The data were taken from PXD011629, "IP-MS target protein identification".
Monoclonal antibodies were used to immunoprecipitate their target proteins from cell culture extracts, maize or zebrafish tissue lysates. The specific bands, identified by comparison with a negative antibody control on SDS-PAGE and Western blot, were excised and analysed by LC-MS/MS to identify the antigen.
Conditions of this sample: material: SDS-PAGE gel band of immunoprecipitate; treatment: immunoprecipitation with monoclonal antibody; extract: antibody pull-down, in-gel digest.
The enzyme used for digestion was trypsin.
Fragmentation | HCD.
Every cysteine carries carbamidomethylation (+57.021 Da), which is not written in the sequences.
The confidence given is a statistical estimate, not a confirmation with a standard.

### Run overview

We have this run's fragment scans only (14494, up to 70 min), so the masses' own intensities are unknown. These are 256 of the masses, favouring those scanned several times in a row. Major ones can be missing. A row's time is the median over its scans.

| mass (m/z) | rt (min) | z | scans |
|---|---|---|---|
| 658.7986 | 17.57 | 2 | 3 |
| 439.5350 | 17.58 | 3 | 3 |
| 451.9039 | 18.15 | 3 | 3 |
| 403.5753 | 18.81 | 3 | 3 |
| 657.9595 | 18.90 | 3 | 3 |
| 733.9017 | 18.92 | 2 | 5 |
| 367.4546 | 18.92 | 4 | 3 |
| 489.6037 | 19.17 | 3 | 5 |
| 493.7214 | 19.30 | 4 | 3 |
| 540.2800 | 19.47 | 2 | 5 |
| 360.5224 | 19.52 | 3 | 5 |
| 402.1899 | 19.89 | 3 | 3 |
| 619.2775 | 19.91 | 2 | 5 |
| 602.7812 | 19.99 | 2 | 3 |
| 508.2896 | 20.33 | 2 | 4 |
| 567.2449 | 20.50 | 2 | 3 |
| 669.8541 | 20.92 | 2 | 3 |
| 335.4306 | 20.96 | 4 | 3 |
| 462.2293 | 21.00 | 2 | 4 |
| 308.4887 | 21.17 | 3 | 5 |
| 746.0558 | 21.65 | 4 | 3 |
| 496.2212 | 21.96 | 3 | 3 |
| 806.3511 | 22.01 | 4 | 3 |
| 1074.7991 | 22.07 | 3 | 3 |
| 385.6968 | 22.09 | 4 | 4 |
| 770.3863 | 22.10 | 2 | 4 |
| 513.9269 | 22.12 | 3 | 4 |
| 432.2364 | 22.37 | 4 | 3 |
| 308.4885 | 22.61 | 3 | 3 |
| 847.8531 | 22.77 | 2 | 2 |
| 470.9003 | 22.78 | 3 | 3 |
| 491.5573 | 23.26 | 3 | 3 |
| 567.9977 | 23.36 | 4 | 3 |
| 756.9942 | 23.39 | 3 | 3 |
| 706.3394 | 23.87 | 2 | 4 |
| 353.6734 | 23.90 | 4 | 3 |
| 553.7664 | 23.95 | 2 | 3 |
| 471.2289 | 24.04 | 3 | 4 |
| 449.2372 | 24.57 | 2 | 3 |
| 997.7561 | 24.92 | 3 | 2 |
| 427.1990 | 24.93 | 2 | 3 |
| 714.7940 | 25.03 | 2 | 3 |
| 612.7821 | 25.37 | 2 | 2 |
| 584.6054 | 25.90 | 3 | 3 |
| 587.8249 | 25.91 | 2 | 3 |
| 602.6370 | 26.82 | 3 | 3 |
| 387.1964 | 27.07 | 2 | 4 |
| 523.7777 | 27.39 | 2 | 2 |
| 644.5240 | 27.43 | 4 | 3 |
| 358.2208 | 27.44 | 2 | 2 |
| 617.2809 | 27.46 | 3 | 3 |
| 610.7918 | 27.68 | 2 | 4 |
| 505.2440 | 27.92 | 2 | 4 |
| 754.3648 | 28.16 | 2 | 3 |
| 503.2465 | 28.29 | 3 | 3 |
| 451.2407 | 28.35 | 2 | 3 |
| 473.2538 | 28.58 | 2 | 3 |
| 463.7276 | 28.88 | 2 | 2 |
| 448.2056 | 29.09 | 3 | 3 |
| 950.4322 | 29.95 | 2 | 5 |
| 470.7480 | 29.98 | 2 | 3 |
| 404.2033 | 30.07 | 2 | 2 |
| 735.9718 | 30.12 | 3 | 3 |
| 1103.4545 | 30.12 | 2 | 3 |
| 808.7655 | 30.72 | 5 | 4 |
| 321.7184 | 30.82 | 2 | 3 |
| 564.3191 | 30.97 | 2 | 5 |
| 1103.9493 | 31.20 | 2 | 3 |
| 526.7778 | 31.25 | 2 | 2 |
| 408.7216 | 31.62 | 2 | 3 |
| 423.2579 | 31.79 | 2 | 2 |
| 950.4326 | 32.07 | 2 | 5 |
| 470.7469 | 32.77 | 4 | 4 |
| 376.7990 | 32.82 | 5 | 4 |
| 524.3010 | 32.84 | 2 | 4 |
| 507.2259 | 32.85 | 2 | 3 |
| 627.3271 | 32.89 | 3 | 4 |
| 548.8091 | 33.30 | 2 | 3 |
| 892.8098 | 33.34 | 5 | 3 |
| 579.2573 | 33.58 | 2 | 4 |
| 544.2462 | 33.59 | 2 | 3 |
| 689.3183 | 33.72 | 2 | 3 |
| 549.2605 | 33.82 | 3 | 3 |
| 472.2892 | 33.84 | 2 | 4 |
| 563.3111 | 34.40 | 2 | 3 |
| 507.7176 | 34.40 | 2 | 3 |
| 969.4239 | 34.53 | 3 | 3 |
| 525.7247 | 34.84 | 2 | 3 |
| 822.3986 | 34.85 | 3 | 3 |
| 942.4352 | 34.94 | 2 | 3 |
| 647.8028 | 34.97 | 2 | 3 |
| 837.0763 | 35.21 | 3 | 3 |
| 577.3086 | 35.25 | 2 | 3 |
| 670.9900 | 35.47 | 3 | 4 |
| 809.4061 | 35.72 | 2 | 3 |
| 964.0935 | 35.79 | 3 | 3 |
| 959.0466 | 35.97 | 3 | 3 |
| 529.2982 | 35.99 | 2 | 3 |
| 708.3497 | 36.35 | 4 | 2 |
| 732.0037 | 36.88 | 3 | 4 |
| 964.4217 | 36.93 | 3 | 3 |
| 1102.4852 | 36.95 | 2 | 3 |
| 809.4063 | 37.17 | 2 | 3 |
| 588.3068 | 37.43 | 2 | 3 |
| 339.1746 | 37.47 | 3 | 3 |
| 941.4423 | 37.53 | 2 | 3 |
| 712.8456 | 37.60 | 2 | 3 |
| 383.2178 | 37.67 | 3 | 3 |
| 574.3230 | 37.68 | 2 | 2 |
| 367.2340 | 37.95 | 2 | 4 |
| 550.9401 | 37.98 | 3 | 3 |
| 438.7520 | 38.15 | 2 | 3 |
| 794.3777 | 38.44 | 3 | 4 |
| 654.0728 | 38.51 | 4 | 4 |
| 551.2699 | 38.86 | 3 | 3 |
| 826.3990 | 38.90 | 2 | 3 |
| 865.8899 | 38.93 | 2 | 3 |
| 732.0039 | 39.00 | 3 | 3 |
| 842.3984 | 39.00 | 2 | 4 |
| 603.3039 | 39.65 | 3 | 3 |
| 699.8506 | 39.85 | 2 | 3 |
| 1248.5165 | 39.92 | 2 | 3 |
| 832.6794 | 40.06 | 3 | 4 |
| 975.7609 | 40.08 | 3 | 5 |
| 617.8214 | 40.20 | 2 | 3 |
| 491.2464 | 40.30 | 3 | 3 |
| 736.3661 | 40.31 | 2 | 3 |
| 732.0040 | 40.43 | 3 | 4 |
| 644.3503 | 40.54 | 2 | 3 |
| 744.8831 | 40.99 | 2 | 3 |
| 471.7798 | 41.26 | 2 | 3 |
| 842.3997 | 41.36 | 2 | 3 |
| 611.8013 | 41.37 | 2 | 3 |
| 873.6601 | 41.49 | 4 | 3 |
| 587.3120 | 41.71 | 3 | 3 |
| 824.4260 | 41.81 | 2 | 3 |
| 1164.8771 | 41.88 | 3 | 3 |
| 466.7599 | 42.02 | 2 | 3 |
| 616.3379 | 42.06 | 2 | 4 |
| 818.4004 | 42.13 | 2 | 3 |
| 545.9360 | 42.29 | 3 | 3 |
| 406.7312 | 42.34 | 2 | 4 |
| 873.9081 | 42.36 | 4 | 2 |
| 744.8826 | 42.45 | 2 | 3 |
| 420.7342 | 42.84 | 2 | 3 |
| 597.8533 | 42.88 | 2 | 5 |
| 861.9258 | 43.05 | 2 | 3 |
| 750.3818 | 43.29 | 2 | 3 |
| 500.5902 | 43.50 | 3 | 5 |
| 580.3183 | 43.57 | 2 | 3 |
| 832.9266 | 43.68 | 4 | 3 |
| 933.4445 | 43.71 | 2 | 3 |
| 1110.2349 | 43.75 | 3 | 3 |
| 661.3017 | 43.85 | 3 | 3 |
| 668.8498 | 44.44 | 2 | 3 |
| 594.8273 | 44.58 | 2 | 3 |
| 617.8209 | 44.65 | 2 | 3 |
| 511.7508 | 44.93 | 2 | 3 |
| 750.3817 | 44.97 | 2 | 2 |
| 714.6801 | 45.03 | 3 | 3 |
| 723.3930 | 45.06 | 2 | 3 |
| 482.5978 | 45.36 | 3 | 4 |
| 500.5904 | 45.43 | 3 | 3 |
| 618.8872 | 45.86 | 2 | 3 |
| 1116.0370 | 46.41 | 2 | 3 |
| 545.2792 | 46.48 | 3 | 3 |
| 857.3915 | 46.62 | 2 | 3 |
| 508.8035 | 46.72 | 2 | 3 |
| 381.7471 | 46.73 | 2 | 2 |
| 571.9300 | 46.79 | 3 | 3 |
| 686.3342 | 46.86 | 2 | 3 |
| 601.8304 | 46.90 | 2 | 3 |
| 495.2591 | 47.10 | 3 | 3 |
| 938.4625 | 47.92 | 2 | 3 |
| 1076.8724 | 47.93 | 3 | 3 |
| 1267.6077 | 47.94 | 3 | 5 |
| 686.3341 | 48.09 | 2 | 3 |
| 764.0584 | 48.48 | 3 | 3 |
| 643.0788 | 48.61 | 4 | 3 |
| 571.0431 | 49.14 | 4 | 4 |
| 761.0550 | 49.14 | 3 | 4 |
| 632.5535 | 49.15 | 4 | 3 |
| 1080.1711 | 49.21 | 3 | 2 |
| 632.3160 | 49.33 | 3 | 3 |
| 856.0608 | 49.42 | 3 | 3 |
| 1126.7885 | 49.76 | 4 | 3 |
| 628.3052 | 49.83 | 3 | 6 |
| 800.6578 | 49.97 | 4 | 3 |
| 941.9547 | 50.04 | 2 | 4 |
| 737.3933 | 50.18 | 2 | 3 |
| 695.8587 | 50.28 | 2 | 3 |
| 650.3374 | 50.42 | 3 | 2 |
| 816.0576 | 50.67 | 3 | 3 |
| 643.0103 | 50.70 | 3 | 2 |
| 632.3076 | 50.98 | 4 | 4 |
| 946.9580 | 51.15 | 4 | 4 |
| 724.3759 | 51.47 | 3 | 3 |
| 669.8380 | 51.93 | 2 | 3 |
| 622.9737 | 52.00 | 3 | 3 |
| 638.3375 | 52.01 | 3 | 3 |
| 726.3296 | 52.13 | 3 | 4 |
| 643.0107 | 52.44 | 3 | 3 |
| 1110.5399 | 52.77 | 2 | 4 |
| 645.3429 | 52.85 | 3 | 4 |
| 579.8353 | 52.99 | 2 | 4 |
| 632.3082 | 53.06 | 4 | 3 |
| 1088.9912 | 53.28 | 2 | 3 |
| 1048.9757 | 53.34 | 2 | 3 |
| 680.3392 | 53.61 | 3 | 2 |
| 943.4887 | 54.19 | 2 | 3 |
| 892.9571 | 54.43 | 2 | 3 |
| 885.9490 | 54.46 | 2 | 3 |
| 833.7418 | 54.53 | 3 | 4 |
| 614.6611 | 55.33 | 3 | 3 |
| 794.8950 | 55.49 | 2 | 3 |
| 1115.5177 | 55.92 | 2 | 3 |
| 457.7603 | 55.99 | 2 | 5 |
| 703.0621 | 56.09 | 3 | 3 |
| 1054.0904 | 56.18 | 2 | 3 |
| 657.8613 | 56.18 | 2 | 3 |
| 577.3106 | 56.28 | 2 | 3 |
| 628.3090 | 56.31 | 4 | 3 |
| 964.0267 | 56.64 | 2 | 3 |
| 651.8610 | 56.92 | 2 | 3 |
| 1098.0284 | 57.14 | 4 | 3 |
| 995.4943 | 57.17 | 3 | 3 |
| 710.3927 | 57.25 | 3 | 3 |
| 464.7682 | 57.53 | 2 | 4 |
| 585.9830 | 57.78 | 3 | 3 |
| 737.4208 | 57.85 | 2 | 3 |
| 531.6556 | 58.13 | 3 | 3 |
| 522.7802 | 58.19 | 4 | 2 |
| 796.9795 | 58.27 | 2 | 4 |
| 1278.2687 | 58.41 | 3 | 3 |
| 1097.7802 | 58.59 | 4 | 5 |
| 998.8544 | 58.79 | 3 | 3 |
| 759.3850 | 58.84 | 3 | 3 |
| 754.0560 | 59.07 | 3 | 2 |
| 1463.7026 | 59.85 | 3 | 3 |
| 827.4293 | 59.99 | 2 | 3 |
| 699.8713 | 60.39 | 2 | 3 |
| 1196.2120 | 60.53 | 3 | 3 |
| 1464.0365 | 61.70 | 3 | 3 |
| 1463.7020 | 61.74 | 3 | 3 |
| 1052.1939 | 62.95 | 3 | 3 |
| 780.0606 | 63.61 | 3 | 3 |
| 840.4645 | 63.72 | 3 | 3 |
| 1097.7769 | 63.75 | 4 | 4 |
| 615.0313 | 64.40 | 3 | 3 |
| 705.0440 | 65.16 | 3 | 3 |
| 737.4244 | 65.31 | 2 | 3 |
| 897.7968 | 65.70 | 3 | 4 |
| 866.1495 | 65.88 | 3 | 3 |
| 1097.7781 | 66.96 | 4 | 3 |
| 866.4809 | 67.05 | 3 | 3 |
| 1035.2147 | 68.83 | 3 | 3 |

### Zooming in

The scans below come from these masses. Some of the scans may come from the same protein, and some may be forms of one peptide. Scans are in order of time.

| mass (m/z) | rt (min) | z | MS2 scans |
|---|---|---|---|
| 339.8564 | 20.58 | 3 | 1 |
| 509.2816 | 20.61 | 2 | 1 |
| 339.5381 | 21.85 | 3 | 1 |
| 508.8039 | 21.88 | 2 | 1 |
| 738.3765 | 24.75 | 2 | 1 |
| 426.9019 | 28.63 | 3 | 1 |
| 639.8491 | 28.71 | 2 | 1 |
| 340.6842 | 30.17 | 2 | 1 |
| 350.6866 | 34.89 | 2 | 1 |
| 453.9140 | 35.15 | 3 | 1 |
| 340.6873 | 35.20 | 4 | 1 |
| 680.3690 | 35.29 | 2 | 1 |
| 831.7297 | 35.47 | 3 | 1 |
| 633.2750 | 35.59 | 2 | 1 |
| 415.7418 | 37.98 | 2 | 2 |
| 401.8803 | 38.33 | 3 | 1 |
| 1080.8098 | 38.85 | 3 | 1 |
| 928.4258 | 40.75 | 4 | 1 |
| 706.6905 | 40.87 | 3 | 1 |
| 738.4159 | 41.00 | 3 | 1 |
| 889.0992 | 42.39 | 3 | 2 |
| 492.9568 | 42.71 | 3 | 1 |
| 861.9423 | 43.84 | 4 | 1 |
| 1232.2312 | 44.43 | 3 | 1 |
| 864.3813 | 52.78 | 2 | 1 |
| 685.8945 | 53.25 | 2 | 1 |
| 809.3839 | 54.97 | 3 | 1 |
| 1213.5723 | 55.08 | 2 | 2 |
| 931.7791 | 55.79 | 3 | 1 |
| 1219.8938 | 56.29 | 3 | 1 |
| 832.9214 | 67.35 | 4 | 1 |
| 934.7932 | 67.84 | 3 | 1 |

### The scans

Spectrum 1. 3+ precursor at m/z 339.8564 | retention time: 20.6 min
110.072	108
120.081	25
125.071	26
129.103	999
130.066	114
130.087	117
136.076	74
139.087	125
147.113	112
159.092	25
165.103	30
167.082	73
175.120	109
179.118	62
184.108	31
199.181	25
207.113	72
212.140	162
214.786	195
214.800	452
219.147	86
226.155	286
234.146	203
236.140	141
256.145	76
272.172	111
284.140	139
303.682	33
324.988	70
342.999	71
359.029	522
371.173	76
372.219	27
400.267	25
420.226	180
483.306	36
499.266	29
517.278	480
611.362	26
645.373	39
Annotated peaks:
147.11 y(1)
234.15 y(2)
420.23 y(3)
517.28 y(4)
645.37 y(5)
129.10 y(1)-18
130.09 y(1)-17
499.27 y(4)-18
212.14 b(2)-64
371.17 internal PWS
159.09 imm(W)
Match: M[Oxidation]KPKPWSK - 99%
Protein: Large ribosomal subunit protein bL19m (MRPL19, P49406, Homo sapiens)

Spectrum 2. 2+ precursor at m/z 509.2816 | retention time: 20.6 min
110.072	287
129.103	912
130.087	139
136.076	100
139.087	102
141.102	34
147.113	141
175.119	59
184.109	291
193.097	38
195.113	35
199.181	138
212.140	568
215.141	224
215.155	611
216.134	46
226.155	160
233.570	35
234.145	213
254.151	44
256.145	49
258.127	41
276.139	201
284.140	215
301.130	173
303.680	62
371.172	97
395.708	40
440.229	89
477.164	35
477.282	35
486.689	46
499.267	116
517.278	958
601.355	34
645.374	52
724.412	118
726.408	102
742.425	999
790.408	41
The same neutral mass as scan 1, at another charge and at about the same time. The peaks in common include that scan's y(1), y(2), y(4) and y(5).
Annotated peaks:
147.11 y(1)
234.15 y(2)
517.28 y(4)
645.37 y(5)
742.43 y(6)
276.14 b(2)
129.10 y(1)-18
130.09 y(1)-17
216.13 y(2)-18
499.27 y(4)-18
724.41 y(6)-18
212.14 b(2)-64
258.13 b(2)-18
477.28 parent-64^2
371.17 internal PWS
Match: M[Oxidation]KPKPWSK - 99%
Protein: Large ribosomal subunit protein bL19m (MRPL19, P49406, Homo sapiens)

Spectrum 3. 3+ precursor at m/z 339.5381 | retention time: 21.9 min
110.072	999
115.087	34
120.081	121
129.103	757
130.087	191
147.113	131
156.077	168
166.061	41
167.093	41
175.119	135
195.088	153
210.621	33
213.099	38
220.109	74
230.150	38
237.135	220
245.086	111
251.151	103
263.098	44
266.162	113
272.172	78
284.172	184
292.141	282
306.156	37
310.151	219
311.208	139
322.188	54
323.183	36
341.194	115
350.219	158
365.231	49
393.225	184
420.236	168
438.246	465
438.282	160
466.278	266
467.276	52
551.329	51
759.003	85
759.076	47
Annotated peaks:
147.11 y(1)
284.17 y(2)
341.19 y(3)
438.25 y(4)
551.33 y(5)
230.15 b(2)
466.28 b(4)
129.10 y(1)-18
130.09 y(1)-17
266.16 y(2)-18
323.18 y(3)-18
420.24 y(4)-18
311.21 b(3)-18
438.28 a(4)
167.09 internal GH-28
195.09 internal GH
237.14 internal VH
251.15 internal HL
292.14 internal PGH
350.22 internal VHL
365.23 internal KVH
110.07 imm(H)
Match: TKVHLPGHK - 99%
Protein: YLP motif-containing protein 1 (YLPM1, P49750, Homo sapiens)

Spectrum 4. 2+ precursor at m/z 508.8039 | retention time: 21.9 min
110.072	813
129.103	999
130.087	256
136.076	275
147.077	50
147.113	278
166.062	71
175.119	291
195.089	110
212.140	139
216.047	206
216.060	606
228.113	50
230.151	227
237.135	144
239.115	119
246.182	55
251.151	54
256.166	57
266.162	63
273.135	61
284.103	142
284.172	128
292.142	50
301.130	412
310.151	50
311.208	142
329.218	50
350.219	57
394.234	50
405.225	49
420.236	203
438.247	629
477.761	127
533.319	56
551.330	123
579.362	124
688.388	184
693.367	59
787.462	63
The same neutral mass as scan 3, at another charge and at about the same time. Shared peaks include that scan's b(2), y(1), y(2), y(4) and y(5).
Annotated peaks:
147.11 y(1)
284.17 y(2)
438.25 y(4)
551.33 y(5)
688.39 y(6)
787.46 y(7)
394.23 y(7)^2
230.15 b(2)
329.22 b(3)
579.36 b(5)
129.10 y(1)-18
130.09 y(1)-17
266.16 y(2)-18
420.24 y(4)-18
212.14 b(2)-18
311.21 b(3)-18
195.09 internal GH
237.14 internal VH
251.15 internal HL
292.14 internal PGH
350.22 internal VHL
405.23 internal HLPG
110.07 imm(H)
Match: TKVHLPGHK - 99%
Protein: YLP motif-containing protein 1 (YLPM1, P49750, Homo sapiens)

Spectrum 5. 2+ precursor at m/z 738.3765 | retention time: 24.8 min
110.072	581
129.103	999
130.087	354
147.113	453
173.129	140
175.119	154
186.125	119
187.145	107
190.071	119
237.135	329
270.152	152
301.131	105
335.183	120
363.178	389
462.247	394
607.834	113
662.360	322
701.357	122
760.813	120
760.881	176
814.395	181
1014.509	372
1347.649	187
Annotated peaks: no ion series assigned
Match: none found

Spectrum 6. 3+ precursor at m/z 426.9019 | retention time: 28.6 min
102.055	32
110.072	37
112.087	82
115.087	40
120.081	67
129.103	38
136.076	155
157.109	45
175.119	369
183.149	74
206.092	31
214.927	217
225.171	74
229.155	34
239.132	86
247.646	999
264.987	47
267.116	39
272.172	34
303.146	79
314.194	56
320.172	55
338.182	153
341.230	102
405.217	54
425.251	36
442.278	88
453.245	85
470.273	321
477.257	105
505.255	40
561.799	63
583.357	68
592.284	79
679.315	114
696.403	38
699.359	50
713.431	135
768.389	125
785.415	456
Annotated peaks:
175.12 y(1)
247.65 y(3)^2
405.22 y(6)^2
505.26 y(8)^2
561.80 y(9)^2
341.23 b(3)
470.27 b(4)
583.36 b(5)
785.42 b(7)
157.11 y(1)-18
314.19 y(2)-17
477.26 y(3)-17
239.13 y(3)-17^2
592.28 y(4)-17
679.32 y(5)-17
453.25 b(4)-17
768.39 b(7)-17
442.28 a(4)
320.17 internal YR
102.06 imm(E)
112.09 imm(R-17)
136.08 imm(Y)
Match: RLAELSDYRR - 99%
Protein: RNA-binding protein 14 (RBM14, Q96PK6, Homo sapiens)

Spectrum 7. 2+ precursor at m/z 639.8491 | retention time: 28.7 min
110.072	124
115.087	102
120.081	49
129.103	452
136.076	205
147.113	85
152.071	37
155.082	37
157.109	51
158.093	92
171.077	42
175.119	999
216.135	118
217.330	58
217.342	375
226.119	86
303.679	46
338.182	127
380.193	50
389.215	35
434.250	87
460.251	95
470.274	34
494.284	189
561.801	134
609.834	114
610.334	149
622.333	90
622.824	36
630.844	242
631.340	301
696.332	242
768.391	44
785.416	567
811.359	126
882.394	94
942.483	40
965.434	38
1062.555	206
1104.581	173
The same neutral mass as scan 6, in a different charge state and at about the same time. Recurring here: scan 6's b(4), b(7), y(1) and y(9)^2.
Annotated peaks:
175.12 y(1)
494.28 y(3)
561.80 y(9)^2
470.27 b(4)
785.42 b(7)
1104.58 b(9)
157.11 y(1)-18
158.09 y(1)-17
768.39 b(7)-17
630.84 parent-18^2
631.34 parent-17^2
136.08 imm(Y)
Match: RLAELSDYRR - 98%
Protein: RNA-binding protein 14 (RBM14, Q96PK6, Homo sapiens)

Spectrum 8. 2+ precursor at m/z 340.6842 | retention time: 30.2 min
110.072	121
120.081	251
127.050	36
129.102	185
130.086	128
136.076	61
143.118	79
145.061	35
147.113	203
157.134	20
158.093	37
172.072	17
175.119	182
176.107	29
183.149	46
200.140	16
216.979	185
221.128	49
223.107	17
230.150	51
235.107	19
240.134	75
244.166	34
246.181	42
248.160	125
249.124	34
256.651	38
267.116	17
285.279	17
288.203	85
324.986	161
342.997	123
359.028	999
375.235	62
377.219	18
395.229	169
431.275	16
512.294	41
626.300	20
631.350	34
Annotated peaks: no ion series assigned
Match: no peptide assigned

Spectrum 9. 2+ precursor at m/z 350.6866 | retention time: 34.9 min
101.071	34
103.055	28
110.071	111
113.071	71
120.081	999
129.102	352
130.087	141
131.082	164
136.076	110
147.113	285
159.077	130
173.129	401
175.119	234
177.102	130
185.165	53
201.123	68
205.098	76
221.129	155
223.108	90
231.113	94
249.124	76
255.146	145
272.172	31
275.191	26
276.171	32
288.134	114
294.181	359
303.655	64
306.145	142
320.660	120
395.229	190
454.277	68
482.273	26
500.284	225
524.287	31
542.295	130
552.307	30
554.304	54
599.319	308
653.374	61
Annotated peaks: no ion series assigned
Match: unidentified

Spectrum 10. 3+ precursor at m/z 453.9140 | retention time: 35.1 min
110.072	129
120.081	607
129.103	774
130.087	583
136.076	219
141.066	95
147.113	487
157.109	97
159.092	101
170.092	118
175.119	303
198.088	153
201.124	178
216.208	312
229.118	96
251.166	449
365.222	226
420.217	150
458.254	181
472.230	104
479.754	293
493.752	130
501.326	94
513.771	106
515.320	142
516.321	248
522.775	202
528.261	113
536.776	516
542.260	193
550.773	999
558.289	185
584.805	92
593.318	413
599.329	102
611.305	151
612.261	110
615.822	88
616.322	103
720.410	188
Annotated peaks:
147.11 y(1)
472.23 b(3)
420.22 b(6)^2
493.75 b(7)^2
550.77 b(8)^2
129.10 y(1)-18
130.09 y(1)-17
593.32 y(9)-18^2
611.31 b(4)-17
542.26 b(8)-17^2
120.08 imm(F)
159.09 imm(W)
Match: RWERPNFNIK - 99%
Protein: Large ribosomal subunit protein bL19m (MRPL19, P49406, Homo sapiens)

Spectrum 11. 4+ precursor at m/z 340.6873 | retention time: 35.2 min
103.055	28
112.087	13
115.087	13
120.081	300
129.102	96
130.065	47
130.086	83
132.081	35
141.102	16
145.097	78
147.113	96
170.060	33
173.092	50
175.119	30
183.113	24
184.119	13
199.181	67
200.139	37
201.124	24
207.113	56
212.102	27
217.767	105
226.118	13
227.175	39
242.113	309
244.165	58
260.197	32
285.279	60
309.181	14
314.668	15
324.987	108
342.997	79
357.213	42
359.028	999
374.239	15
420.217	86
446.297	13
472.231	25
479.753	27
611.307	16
The same neutral mass as scan 10, at another charge and at about the same time. Shared peaks include scan 10's b(3), b(6)^2 and y(1).
Annotated peaks:
147.11 y(1)
260.20 y(2)
374.24 y(3)
472.23 b(3)
314.67 b(4)^2
420.22 b(6)^2
129.10 y(1)-18
130.09 y(1)-17
357.21 y(3)-17
611.31 b(4)-17
112.09 imm(R-17)
120.08 imm(F)
Match: RWERPNFNIK - 99%
Protein: Large ribosomal subunit protein bL19m (MRPL19, P49406, Homo sapiens)

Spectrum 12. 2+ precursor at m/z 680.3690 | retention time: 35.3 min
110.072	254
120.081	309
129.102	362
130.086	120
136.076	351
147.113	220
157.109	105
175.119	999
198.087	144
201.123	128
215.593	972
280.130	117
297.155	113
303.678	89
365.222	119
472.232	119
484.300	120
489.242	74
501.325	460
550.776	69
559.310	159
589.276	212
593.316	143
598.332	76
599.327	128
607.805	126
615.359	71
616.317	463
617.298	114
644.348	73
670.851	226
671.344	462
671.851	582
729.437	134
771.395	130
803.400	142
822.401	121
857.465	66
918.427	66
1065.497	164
Annotated peaks: no ion series assigned
Match: no peptide assigned

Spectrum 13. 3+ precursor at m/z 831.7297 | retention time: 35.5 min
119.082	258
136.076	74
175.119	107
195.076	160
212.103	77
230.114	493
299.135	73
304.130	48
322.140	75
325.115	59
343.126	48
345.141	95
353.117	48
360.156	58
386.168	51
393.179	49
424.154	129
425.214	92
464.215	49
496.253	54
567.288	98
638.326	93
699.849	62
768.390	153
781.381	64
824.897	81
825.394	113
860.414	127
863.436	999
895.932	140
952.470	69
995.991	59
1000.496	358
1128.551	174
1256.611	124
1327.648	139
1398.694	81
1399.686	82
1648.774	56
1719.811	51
Annotated peaks:
175.12 y(1)
425.21 y(3)
496.25 y(4)
567.29 y(5)
638.33 y(6)
863.44 y(8)
1000.50 y(9)
1128.55 y(10)
1256.61 y(11)
1327.65 y(12)
1398.69 y(13)
699.85 y(13)^2
781.38 y(14)^2
1648.77 y(15)
824.90 y(15)^2
1719.81 y(16)
860.41 y(16)^2
895.93 y(17)^2
952.47 y(18)^2
995.99 y(19)^2
230.11 b(2)
345.14 b(3)
212.10 b(2)-18
304.13 internal ASY-18
322.14 internal ASY
393.18 internal AASY
136.08 imm(Y)
825.39 y(15)^2 iso1
1399.69 y(13) iso1
Match: TQS[Formyl]SASLAASYAAQQHPQAAASYR - 45%; else TQSS[Formyl]ASLAASYAAQQHPQAAASYR - 25%; else TQSSAS[Formyl]LAASYAAQQHPQAAASYR - 15%
The fragments leave the site open.
Protein: RNA-binding protein 14 (RBM14, Q96PK6, Homo sapiens)

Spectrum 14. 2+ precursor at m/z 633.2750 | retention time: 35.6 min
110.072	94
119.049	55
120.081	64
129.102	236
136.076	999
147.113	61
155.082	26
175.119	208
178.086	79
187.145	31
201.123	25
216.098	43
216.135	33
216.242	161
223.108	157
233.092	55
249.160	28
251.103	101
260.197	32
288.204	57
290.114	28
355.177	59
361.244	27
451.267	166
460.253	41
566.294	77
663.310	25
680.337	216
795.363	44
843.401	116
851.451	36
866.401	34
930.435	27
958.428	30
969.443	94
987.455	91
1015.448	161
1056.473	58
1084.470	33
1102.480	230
Annotated peaks:
175.12 y(1)
288.20 y(2)
451.27 y(3)
566.29 y(4)
680.34 y(5)
843.40 y(6)
958.43 y(7)
1015.45 y(8)
1102.48 y(9)
251.10 b(2)
663.31 y(5)-17
1084.47 y(9)-18
233.09 b(2)-18
290.11 b(3)-18
223.11 a(2)
136.08 imm(Y)
Match: YSGS[Formyl]YNDYLR - 90%
Protein: RNA-binding protein 14 (RBM14, Q96PK6, Homo sapiens)

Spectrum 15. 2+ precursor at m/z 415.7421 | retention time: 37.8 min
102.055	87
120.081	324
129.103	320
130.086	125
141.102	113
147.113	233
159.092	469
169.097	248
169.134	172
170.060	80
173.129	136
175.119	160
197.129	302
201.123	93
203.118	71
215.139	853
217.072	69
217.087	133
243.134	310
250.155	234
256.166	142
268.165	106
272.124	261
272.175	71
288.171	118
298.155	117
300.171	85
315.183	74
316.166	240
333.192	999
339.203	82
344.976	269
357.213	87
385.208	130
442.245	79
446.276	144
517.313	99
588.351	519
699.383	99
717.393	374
Annotated peaks:
147.11 y(1)
333.19 y(2)
446.28 y(3)
517.31 y(4)
588.35 y(5)
717.39 y(6)
243.13 b(2)
385.21 b(4)
129.10 y(1)-18
130.09 y(1)-17
315.18 y(2)-18
316.17 y(2)-17
699.38 y(6)-18
215.14 a(2)
357.21 a(4)
256.17 internal AAI
272.12 internal EAA
272.18 internal IW-28
300.17 internal IW
442.25 internal AAIW
102.06 imm(E)
159.09 imm(W)
Match: IEAAIWK - 99%
Protein: Large ribosomal subunit protein bL19m (MRPL19, P49406, Homo sapiens)

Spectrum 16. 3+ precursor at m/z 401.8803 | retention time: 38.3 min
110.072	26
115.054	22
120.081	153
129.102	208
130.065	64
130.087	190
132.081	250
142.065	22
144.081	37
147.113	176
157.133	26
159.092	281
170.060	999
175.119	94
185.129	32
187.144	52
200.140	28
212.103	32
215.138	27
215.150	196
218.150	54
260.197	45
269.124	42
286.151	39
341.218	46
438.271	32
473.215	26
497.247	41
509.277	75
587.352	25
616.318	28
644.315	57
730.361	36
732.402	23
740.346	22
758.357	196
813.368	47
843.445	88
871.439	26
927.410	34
Annotated peaks:
147.11 y(1)
260.20 y(2)
732.40 y(6)
509.28 y(8)^2
129.10 y(1)-18
130.09 y(1)-17
813.37 b(6)-17
927.41 b(7)-17
473.22 internal PNFN
497.25 internal ERPN
120.08 imm(F)
159.09 imm(W)
Match: WERPNFNIK - 99%
Protein: Large ribosomal subunit protein bL19m (MRPL19, P49406, Homo sapiens)

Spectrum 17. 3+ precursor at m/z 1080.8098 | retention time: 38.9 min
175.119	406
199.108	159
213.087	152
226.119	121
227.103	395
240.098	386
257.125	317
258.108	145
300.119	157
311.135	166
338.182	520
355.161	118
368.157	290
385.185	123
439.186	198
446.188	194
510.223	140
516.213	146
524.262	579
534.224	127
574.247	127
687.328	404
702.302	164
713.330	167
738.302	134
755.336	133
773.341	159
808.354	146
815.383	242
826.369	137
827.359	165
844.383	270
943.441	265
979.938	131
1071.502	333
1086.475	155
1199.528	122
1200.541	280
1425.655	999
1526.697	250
Annotated peaks:
175.12 y(1)
338.18 y(2)
524.26 y(3)
687.33 y(4)
815.38 y(5)
943.44 y(6)
1071.50 y(7)
1200.54 y(8)
1425.66 y(10)
713.33 y(10)^2
1526.70 y(11)
979.94 y(15)^2
446.19 b(4)
574.25 b(5)
702.30 b(6)
773.34 b(7)
844.38 b(8)
300.12 b(3)-18
755.34 b(7)-18
826.37 b(8)-18
827.36 b(8)-17
199.11 internal TP
213.09 internal PD
226.12 internal PQ
227.10 internal PE
240.10 internal EQ-18
257.13 internal QQ
258.11 internal EQ
355.16 internal PQE
385.19 internal QQQ
534.22 internal PSTM[Oxidation]T
Match: STEQQQAAPEPDPSTM[Oxidation]TPQEQQQYWYR - 99%
Protein: YLP motif-containing protein 1 (YLPM1, P49750, Homo sapiens)

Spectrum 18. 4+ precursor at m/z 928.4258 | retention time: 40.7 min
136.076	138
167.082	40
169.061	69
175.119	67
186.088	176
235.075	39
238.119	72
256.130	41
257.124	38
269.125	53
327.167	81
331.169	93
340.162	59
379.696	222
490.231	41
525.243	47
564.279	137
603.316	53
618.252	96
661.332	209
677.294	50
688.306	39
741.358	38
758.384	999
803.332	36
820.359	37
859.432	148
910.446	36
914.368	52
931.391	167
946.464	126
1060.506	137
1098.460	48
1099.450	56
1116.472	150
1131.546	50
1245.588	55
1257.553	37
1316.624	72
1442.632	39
Annotated peaks:
175.12 y(1)
564.28 y(4)
661.33 y(5)
331.17 y(5)^2
758.38 y(6)
379.70 y(6)^2
859.43 y(7)
946.46 y(8)
1060.51 y(9)
1131.55 y(10)
1245.59 y(11)
1316.62 y(12)
186.09 b(2)
340.16 b(4)
525.24 b(6)
688.31 b(7)
803.33 b(8)
931.39 b(10)
1116.47 b(12)
1442.63 b(16)
741.36 y(6)-17
169.06 b(2)-17
914.37 b(10)-17
1098.46 b(12)-18
1099.45 b(12)-17
235.08 internal SM[Oxidation]
238.12 internal PSA-18
256.13 internal PSA
257.12 internal AGQ
269.13 internal PGN
327.17 internal PSAA
490.23 internal PSAAY
603.32 internal PSAAYL
618.25 internal PGNAYD
136.08 imm(Y)
Match: GQPGNAYDGAGQPSAAYLSM[Oxidation]SQGAVANANSTPPPYER - 99%
Protein: RNA-binding protein 14 (RBM14, Q96PK6, Homo sapiens)

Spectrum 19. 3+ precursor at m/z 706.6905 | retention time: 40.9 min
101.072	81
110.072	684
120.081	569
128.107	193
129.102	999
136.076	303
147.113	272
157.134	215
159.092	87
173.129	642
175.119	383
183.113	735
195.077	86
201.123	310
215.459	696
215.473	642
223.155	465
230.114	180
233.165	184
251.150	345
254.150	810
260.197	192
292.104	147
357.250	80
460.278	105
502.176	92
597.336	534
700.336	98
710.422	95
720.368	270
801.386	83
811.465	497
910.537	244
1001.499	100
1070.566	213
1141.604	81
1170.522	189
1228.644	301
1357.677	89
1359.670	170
Annotated peaks:
147.11 y(1)
260.20 y(2)
460.28 y(4)
597.34 y(5)
710.42 y(6)
811.47 y(7)
910.54 y(8)
1070.57 y(9)
1141.60 y(10)
1228.64 y(11)
1357.68 y(12)
201.12 b(2)
129.10 y(1)-18
183.11 b(2)-18
254.15 b(3)-18
173.13 a(2)
223.16 internal IH-28
230.11 internal TQ
251.15 internal IH
101.07 imm(Q)
110.07 imm(H)
Match: VTALTQM[Oxidation]ESACVTIHEALK - 99%
Protein: Transmembrane emp24 domain-containing protein 3 (TMED3, Q9Y3Q3, Homo sapiens)

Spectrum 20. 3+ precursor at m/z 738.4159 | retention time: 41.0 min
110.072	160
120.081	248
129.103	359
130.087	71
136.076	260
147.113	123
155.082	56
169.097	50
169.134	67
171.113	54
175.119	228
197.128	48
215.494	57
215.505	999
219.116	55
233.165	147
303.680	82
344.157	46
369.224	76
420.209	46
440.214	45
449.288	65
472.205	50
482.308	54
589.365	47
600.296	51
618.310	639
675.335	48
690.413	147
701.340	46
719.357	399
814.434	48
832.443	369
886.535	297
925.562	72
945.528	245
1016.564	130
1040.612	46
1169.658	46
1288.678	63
Annotated peaks:
147.11 y(1)
420.21 y(4)
618.31 y(6)
719.36 y(7)
832.44 y(8)
945.53 y(9)
1016.56 y(10)
1288.68 y(13)
925.56 b(8)
129.10 y(1)-18
130.09 y(1)-17
600.30 y(6)-18
814.43 y(8)-18
344.16 internal GSQA
472.21 internal PTSAD
Match: AKRPLM[Oxidation]VLGSQALLTPTSADK - 90%
Protein: 2-hydroxyacyl-CoA lyase 2 (ILVBL, A1L0T0, Homo sapiens)

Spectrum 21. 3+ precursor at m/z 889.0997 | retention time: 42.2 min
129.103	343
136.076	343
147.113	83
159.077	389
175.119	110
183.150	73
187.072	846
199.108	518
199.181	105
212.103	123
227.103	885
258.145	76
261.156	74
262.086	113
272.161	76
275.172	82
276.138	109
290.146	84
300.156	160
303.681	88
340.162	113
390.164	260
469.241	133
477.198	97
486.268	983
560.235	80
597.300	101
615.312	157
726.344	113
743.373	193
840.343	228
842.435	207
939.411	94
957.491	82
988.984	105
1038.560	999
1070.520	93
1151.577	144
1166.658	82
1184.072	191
Annotated peaks:
147.11 y(1)
275.17 y(2)
486.27 y(4)
615.31 y(5)
743.37 y(6)
842.44 y(7)
1038.56 y(9)
1166.66 y(10)
988.98 y(17)^2
1070.52 y(18)^2
187.07 b(2)
300.16 b(3)
129.10 y(1)-18
258.15 y(2)-17
469.24 y(4)-17
597.30 y(5)-18
726.34 y(6)-17
159.08 a(2)
272.16 a(3)
199.11 internal PE-28
212.10 internal PN
227.10 internal PE
262.09 internal NM[Oxidation]
276.14 internal M[Oxidation]K
340.16 internal PNQ
390.16 internal PEY
477.20 internal PEYS
136.08 imm(Y)
Match: DALPEYSTFDVNM[Oxidation]KPVVQEPNQK - 99%
Protein: Large ribosomal subunit protein bL19m (MRPL19, P49406, Homo sapiens)

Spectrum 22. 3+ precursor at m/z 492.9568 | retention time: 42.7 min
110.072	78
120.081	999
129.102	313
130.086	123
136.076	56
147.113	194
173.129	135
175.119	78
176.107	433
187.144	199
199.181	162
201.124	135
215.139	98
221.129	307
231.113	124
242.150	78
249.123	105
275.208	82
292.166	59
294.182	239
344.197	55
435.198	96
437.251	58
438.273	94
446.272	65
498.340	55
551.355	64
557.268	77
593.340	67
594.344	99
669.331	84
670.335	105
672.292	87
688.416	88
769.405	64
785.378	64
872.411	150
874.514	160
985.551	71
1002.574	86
Annotated peaks:
147.11 y(1)
275.21 y(2)
438.27 y(3)
551.36 y(4)
688.42 y(5)
874.51 y(7)
1002.57 y(8)
249.12 b(2)
129.10 y(1)-18
130.09 y(1)-17
985.55 y(8)-17
231.11 b(2)-18
344.20 b(3)-18
221.13 a(2)
187.14 internal TL-28
215.14 internal TL
242.15 internal LQ
292.17 internal YK
437.25 internal SVHI
110.07 imm(H)
120.08 imm(F)
136.08 imm(Y)
Match: FTLLQSVHIYKK - 99%
Protein: Small ribosomal subunit protein uS10m (MRPS10, P82664, Homo sapiens)

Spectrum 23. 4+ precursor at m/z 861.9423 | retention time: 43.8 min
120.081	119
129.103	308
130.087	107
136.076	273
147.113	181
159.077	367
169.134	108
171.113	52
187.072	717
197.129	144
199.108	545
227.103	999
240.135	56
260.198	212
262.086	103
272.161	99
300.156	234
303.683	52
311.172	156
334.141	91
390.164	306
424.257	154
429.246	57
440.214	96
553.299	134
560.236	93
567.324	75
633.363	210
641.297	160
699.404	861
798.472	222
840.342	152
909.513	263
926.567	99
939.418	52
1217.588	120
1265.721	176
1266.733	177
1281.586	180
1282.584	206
Relative to scan 21, this peptide measures about 779.46 Da heavier. Shared peaks include scan 21's b(2), b(3) and y(1). Moved by the same mass: scan 21's y(4) to 1265.72 (y(11) here).
Annotated peaks:
147.11 y(1)
260.20 y(2)
699.40 y(6)
798.47 y(7)
926.57 y(8)
1265.72 y(11)
633.36 y(11)^2
909.51 y(16)^2
187.07 b(2)
300.16 b(3)
129.10 y(1)-18
130.09 y(1)-17
159.08 a(2)
272.16 a(3)
169.13 internal PV-28
197.13 internal PV
199.11 internal PE-28
227.10 internal PE
262.09 internal NM[Oxidation]
311.17 internal PVN
390.16 internal PEY
424.26 internal PVVQ
440.21 internal PVNE
553.30 internal PVVQE
567.32 internal PNQKV
120.08 imm(F)
136.08 imm(Y)
1266.73 y(11) iso1
Match: DALPEYSTFDVNM[Oxidation]KPVVQEPNQKVPVNELK - 90%
Protein: Large ribosomal subunit protein bL19m (MRPL19, P49406, Homo sapiens)

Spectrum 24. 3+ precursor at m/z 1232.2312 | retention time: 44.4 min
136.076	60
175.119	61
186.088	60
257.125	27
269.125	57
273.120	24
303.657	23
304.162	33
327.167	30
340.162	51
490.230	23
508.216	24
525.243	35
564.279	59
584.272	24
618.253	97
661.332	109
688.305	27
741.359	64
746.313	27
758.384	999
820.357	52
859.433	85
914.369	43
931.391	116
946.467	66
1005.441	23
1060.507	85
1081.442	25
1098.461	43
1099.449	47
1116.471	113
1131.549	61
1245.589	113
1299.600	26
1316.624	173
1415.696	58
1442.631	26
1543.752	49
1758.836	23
Against scan 18, the neutral mass is about 16.00 Da lighter. The peaks in common include that scan's y(5), y(6), y(7), y(8), y(9), y(10), y(11) and y(12).
Annotated peaks:
175.12 y(1)
304.16 y(2)
564.28 y(4)
661.33 y(5)
758.38 y(6)
859.43 y(7)
946.47 y(8)
1060.51 y(9)
1131.55 y(10)
1245.59 y(11)
1316.62 y(12)
1415.70 y(13)
1543.75 y(15)
1758.84 y(17)
186.09 b(2)
340.16 b(4)
525.24 b(6)
688.31 b(7)
931.39 b(10)
1116.47 b(12)
1442.63 b(16)
741.36 y(6)-17
1299.60 y(12)-17
508.22 b(6)-17
914.37 b(10)-17
1098.46 b(12)-18
1099.45 b(12)-17
257.13 internal AGQ
269.13 internal PGN
273.12 internal SQG
327.17 internal PSAA
490.23 internal PSAAY
584.27 internal PPPYE
618.25 internal PGNAYD
136.08 imm(Y)
Match: GQPGNAYDGAGQPSAAYLSMSQGAVANANSTPPPYER - 99%
Protein: RNA-binding protein 14 (RBM14, Q96PK6, Homo sapiens)

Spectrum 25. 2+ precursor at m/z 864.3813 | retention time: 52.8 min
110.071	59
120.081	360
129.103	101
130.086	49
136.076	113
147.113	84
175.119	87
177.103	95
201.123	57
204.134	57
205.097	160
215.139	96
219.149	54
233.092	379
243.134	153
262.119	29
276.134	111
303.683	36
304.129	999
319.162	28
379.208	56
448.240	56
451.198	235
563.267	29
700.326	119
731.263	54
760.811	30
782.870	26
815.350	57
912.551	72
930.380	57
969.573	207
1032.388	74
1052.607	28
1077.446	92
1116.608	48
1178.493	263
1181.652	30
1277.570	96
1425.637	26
Annotated peaks: no ion series assigned
Match: no reliable match

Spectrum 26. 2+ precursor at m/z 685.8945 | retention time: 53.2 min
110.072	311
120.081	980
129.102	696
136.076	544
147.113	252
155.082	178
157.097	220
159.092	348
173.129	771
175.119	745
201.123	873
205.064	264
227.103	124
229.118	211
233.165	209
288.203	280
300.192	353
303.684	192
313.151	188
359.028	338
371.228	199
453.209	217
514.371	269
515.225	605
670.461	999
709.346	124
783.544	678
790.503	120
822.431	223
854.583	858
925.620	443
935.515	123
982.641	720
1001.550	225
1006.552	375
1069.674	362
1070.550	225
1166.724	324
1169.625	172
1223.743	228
Annotated peaks:
175.12 y(1)
288.20 y(2)
514.37 y(4)
670.46 y(6)
783.54 y(7)
854.58 y(8)
925.62 y(9)
982.64 y(10)
1069.67 y(11)
1166.72 y(12)
1223.74 y(13)
205.06 b(2)
453.21 b(6)-64
313.15 internal PSGA
Match: M[Oxidation]GPSGAALGVLILR - 99%
Protein: Serine/threonine-protein kinase 11-interacting protein (STK11IP, Q8N1F8, Homo sapiens)

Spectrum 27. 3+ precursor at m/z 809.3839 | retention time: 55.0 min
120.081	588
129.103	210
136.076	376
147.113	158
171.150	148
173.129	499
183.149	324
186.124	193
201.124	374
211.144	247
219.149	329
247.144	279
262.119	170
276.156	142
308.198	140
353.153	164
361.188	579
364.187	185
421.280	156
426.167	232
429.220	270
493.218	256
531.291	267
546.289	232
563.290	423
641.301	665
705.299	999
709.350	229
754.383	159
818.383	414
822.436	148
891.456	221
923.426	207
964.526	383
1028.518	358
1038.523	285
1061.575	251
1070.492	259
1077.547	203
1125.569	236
Annotated peaks:
493.22 y(4)
705.30 y(6)
353.15 y(6)^2
818.38 y(7)
1028.52 y(9)
1125.57 y(10)
563.29 y(10)^2
201.12 b(2)
364.19 b(3)
429.22 y(4)-64
641.30 y(6)-64
754.38 y(7)-64
964.53 y(9)-64
1061.58 y(10)-64
531.29 y(10)-64^2
173.13 a(2)
183.15 internal PI-28
211.14 internal PI
308.20 internal PPI
421.28 internal PPIL
426.17 internal YFD
120.08 imm(F)
136.08 imm(Y)
Match: TVYFDFQVGDEPPILPDM[Oxidation]GNR - 90%
Protein: Transmembrane emp24 domain-containing protein 3 (TMED3, Q9Y3Q3, Homo sapiens)

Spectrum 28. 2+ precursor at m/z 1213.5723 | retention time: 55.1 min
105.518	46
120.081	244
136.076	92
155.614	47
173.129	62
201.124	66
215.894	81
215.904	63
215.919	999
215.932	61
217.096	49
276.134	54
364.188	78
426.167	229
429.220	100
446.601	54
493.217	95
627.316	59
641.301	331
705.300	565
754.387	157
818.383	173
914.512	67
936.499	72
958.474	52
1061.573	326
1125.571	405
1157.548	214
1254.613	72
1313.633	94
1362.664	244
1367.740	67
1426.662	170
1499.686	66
Same neutral mass as scan 27, at another charge and at about the same time. Recurring here: scan 27's b(2), b(3), y(4), y(6), y(7) and y(10).
Annotated peaks:
493.22 y(4)
705.30 y(6)
818.38 y(7)
1125.57 y(10)
1254.61 y(11)
1426.66 y(13)
201.12 b(2)
364.19 b(3)
429.22 y(4)-64
641.30 y(6)-64
754.39 y(7)-64
1061.57 y(10)-64
1362.66 y(13)-64
173.13 a(2)
426.17 internal YFD
120.08 imm(F)
136.08 imm(Y)
Match: TVYFDFQVGDEPPILPDM[Oxidation]GNR - 90%
Protein: Transmembrane emp24 domain-containing protein 3 (TMED3, Q9Y3Q3, Homo sapiens)

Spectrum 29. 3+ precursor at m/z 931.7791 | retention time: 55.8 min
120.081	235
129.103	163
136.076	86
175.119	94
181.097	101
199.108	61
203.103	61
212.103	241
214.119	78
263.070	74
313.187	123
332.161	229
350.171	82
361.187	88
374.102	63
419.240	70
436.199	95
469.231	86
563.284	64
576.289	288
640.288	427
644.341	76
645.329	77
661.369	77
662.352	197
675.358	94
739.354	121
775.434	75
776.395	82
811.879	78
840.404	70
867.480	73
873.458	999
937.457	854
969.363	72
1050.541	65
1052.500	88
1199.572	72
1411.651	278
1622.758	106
Annotated peaks:
175.12 y(1)
436.20 y(3)
640.29 y(5)
739.35 y(6)
840.40 y(7)
937.46 y(8)
469.23 y(8)^2
1050.54 y(9)
203.10 b(2)
350.17 b(3)
563.28 b(5)
662.35 b(6)
775.43 b(7)
576.29 y(5)-64
675.36 y(6)-64
873.46 y(8)-64
332.16 b(3)-18
644.34 b(6)-18
645.33 b(6)-17
181.10 internal PT-18
199.11 internal PT
214.12 internal VN
263.07 internal DM[Oxidation]
313.19 internal VNV
361.19 internal FVN
120.08 imm(F)
Match: TTFVNVIASGQFSEDM[Oxidation]IPTVGFNM[Oxidation]R - 99%
Protein: ADP-ribosylation factor-like protein 8B (ARL8B, Q9NVJ2, Homo sapiens) (or a close relative)
Probably mixed in: KIPNPDFFEDLEPFR, 2+, precursor 932.47. Ions: y(3) 419.24, y(5) 661.37, y(6) 776.40, y(8) 1052.50, y(9) 1199.57, y(11) 1411.65, y(13) 1622.76

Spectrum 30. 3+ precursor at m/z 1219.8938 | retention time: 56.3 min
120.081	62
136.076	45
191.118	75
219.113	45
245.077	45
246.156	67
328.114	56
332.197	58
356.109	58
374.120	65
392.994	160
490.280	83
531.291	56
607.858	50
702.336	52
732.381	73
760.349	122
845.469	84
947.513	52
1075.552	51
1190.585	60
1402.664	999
Annotated peaks:
246.16 y(2)
490.28 y(4)
732.38 y(6)
845.47 y(7)
1075.55 y(9)
1190.59 y(10)
1402.66 y(12)
219.11 b(2)
332.20 b(3)
531.29 b(5)
191.12 a(2)
245.08 internal ED
328.11 internal PDD
356.11 internal EED-18
374.12 internal EED
120.08 imm(F)
Match: AFLQAILEHEEQNMEEDEVPDDETLNQMIAR - 90%
Protein: Probable global transcription activator SNF2L2 isoform X1 (smarca2, A0AC58JHM7, Danio rerio)

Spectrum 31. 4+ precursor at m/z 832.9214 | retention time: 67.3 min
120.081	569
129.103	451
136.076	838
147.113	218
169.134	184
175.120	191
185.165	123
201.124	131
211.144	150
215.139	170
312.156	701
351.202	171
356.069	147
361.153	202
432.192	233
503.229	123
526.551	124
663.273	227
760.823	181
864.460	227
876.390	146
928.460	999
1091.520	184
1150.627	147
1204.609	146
Annotated peaks:
147.11 y(1)
928.46 y(7)
1091.52 y(8)
1204.61 y(9)
864.46 y(14)^2
361.15 b(4)
432.19 b(5)
503.23 b(6)
876.39 b(10)
129.10 y(1)-18
211.14 internal LP
312.16 internal PVD
351.20 internal PGPV
120.08 imm(F)
136.08 imm(Y)
Match: AAM[Oxidation]AAAQSGTPGPVFVELPVDVLYPYFM[Oxidation]VQK - 90%
Protein: 2-hydroxyacyl-CoA lyase 2 (ILVBL, A1L0T0, Homo sapiens)

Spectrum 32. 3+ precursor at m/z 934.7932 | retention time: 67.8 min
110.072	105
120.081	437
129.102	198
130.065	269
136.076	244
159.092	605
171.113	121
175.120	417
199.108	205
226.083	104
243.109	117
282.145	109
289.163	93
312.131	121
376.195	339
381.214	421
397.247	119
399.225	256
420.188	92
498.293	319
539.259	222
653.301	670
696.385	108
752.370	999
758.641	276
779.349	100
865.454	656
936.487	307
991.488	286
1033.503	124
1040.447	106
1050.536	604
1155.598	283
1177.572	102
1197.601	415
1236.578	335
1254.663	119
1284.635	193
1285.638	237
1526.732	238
Annotated peaks: no ion series assigned
Match: not identified

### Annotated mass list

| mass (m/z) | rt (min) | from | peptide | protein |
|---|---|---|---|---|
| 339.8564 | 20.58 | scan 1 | M[Oxidation]KPKPWSK | MRPL19 |
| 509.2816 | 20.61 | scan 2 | M[Oxidation]KPKPWSK | MRPL19 |
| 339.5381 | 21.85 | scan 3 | TKVHLPGHK | YLPM1 |
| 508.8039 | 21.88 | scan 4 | TKVHLPGHK | YLPM1 |
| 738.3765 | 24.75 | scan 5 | unlabelled | - |
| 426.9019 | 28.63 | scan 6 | RLAELSDYRR | RBM14 |
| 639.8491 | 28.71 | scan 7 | RLAELSDYRR | RBM14 |
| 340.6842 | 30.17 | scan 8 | unlabelled | - |
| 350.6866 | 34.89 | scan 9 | unlabelled | - |
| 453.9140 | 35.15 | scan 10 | RWERPNFNIK | MRPL19 |
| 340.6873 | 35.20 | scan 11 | RWERPNFNIK | MRPL19 |
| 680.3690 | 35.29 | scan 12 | unlabelled | - |
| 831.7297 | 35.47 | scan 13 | TQS[Formyl]SASLAASYAAQQHPQAAASYR (site uncertain) | RBM14 |
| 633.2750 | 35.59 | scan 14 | YSGS[Formyl]YNDYLR | RBM14 |
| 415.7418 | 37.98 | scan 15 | IEAAIWK | MRPL19 |
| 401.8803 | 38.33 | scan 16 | WERPNFNIK | MRPL19 |
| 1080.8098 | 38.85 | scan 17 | STEQQQAAPEPDPSTM[Oxidation]TPQEQQQYWYR | YLPM1 |
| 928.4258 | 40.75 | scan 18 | GQPGNAYDGAGQPSAAYLSM[Oxidation]SQGAVANANSTPPPYER | RBM14 |
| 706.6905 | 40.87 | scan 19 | VTALTQM[Oxidation]ESACVTIHEALK | TMED3 |
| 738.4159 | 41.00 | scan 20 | AKRPLM[Oxidation]VLGSQALLTPTSADK | ILVBL |
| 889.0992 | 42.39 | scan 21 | DALPEYSTFDVNM[Oxidation]KPVVQEPNQK | MRPL19 |
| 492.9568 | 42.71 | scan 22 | FTLLQSVHIYKK | MRPS10 |
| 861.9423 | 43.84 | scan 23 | DALPEYSTFDVNM[Oxidation]KPVVQEPNQKVPVNELK | MRPL19 |
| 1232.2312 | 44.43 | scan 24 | GQPGNAYDGAGQPSAAYLSMSQGAVANANSTPPPYER | RBM14 |
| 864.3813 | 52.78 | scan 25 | unlabelled | - |
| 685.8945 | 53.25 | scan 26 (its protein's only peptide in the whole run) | M[Oxidation]GPSGAALGVLILR | STK11IP (rests on one peptide) |
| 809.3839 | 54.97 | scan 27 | TVYFDFQVGDEPPILPDM[Oxidation]GNR | TMED3 |
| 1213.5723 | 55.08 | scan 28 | TVYFDFQVGDEPPILPDM[Oxidation]GNR | TMED3 |
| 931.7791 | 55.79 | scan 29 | TTFVNVIASGQFSEDM[Oxidation]IPTVGFNM[Oxidation]R | ARL8B (or a close relative) |
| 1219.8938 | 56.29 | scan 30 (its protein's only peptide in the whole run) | AFLQAILEHEEQNMEEDEVPDDETLNQMIAR | smarca2 (rests on one peptide) |
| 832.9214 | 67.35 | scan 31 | AAM[Oxidation]AAAQSGTPGPVFVELPVDVLYPYFM[Oxidation]VQK | ILVBL |
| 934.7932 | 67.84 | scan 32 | unlabelled | - |

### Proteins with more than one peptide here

- Scans 1, 2, 10, 11, 15, 16, 21 and 23: 6 peptides of Large ribosomal subunit protein bL19m (MRPL19, P49406, Homo sapiens). These scans cover residues 192-221, 224-241 and 278-284 of its 292 residues.
- Scans 3, 4 and 17: 2 peptides of YLP motif-containing protein 1 (YLPM1, P49750, Homo sapiens). These scans cover residues 273-299 and 309-317 of its 2146 residues.
- Scans 6, 7, 13, 14, 18 and 24: 4 peptides of RNA-binding protein 14 (RBM14, Q96PK6, Homo sapiens). These scans cover residues 518-578, 607-616 and 648-657 of its 669 residues.
- Scans 19, 27 and 28: 2 peptides of Transmembrane emp24 domain-containing protein 3 (TMED3, Q9Y3Q3, Homo sapiens). These scans cover residues 113-152 of its 217 residues.
- Scans 20 and 31: 2 peptides of 2-hydroxyacyl-CoA lyase 2 (ILVBL, A1L0T0, Homo sapiens). These scans cover residues 191-221 and 283-303 of its 632 residues.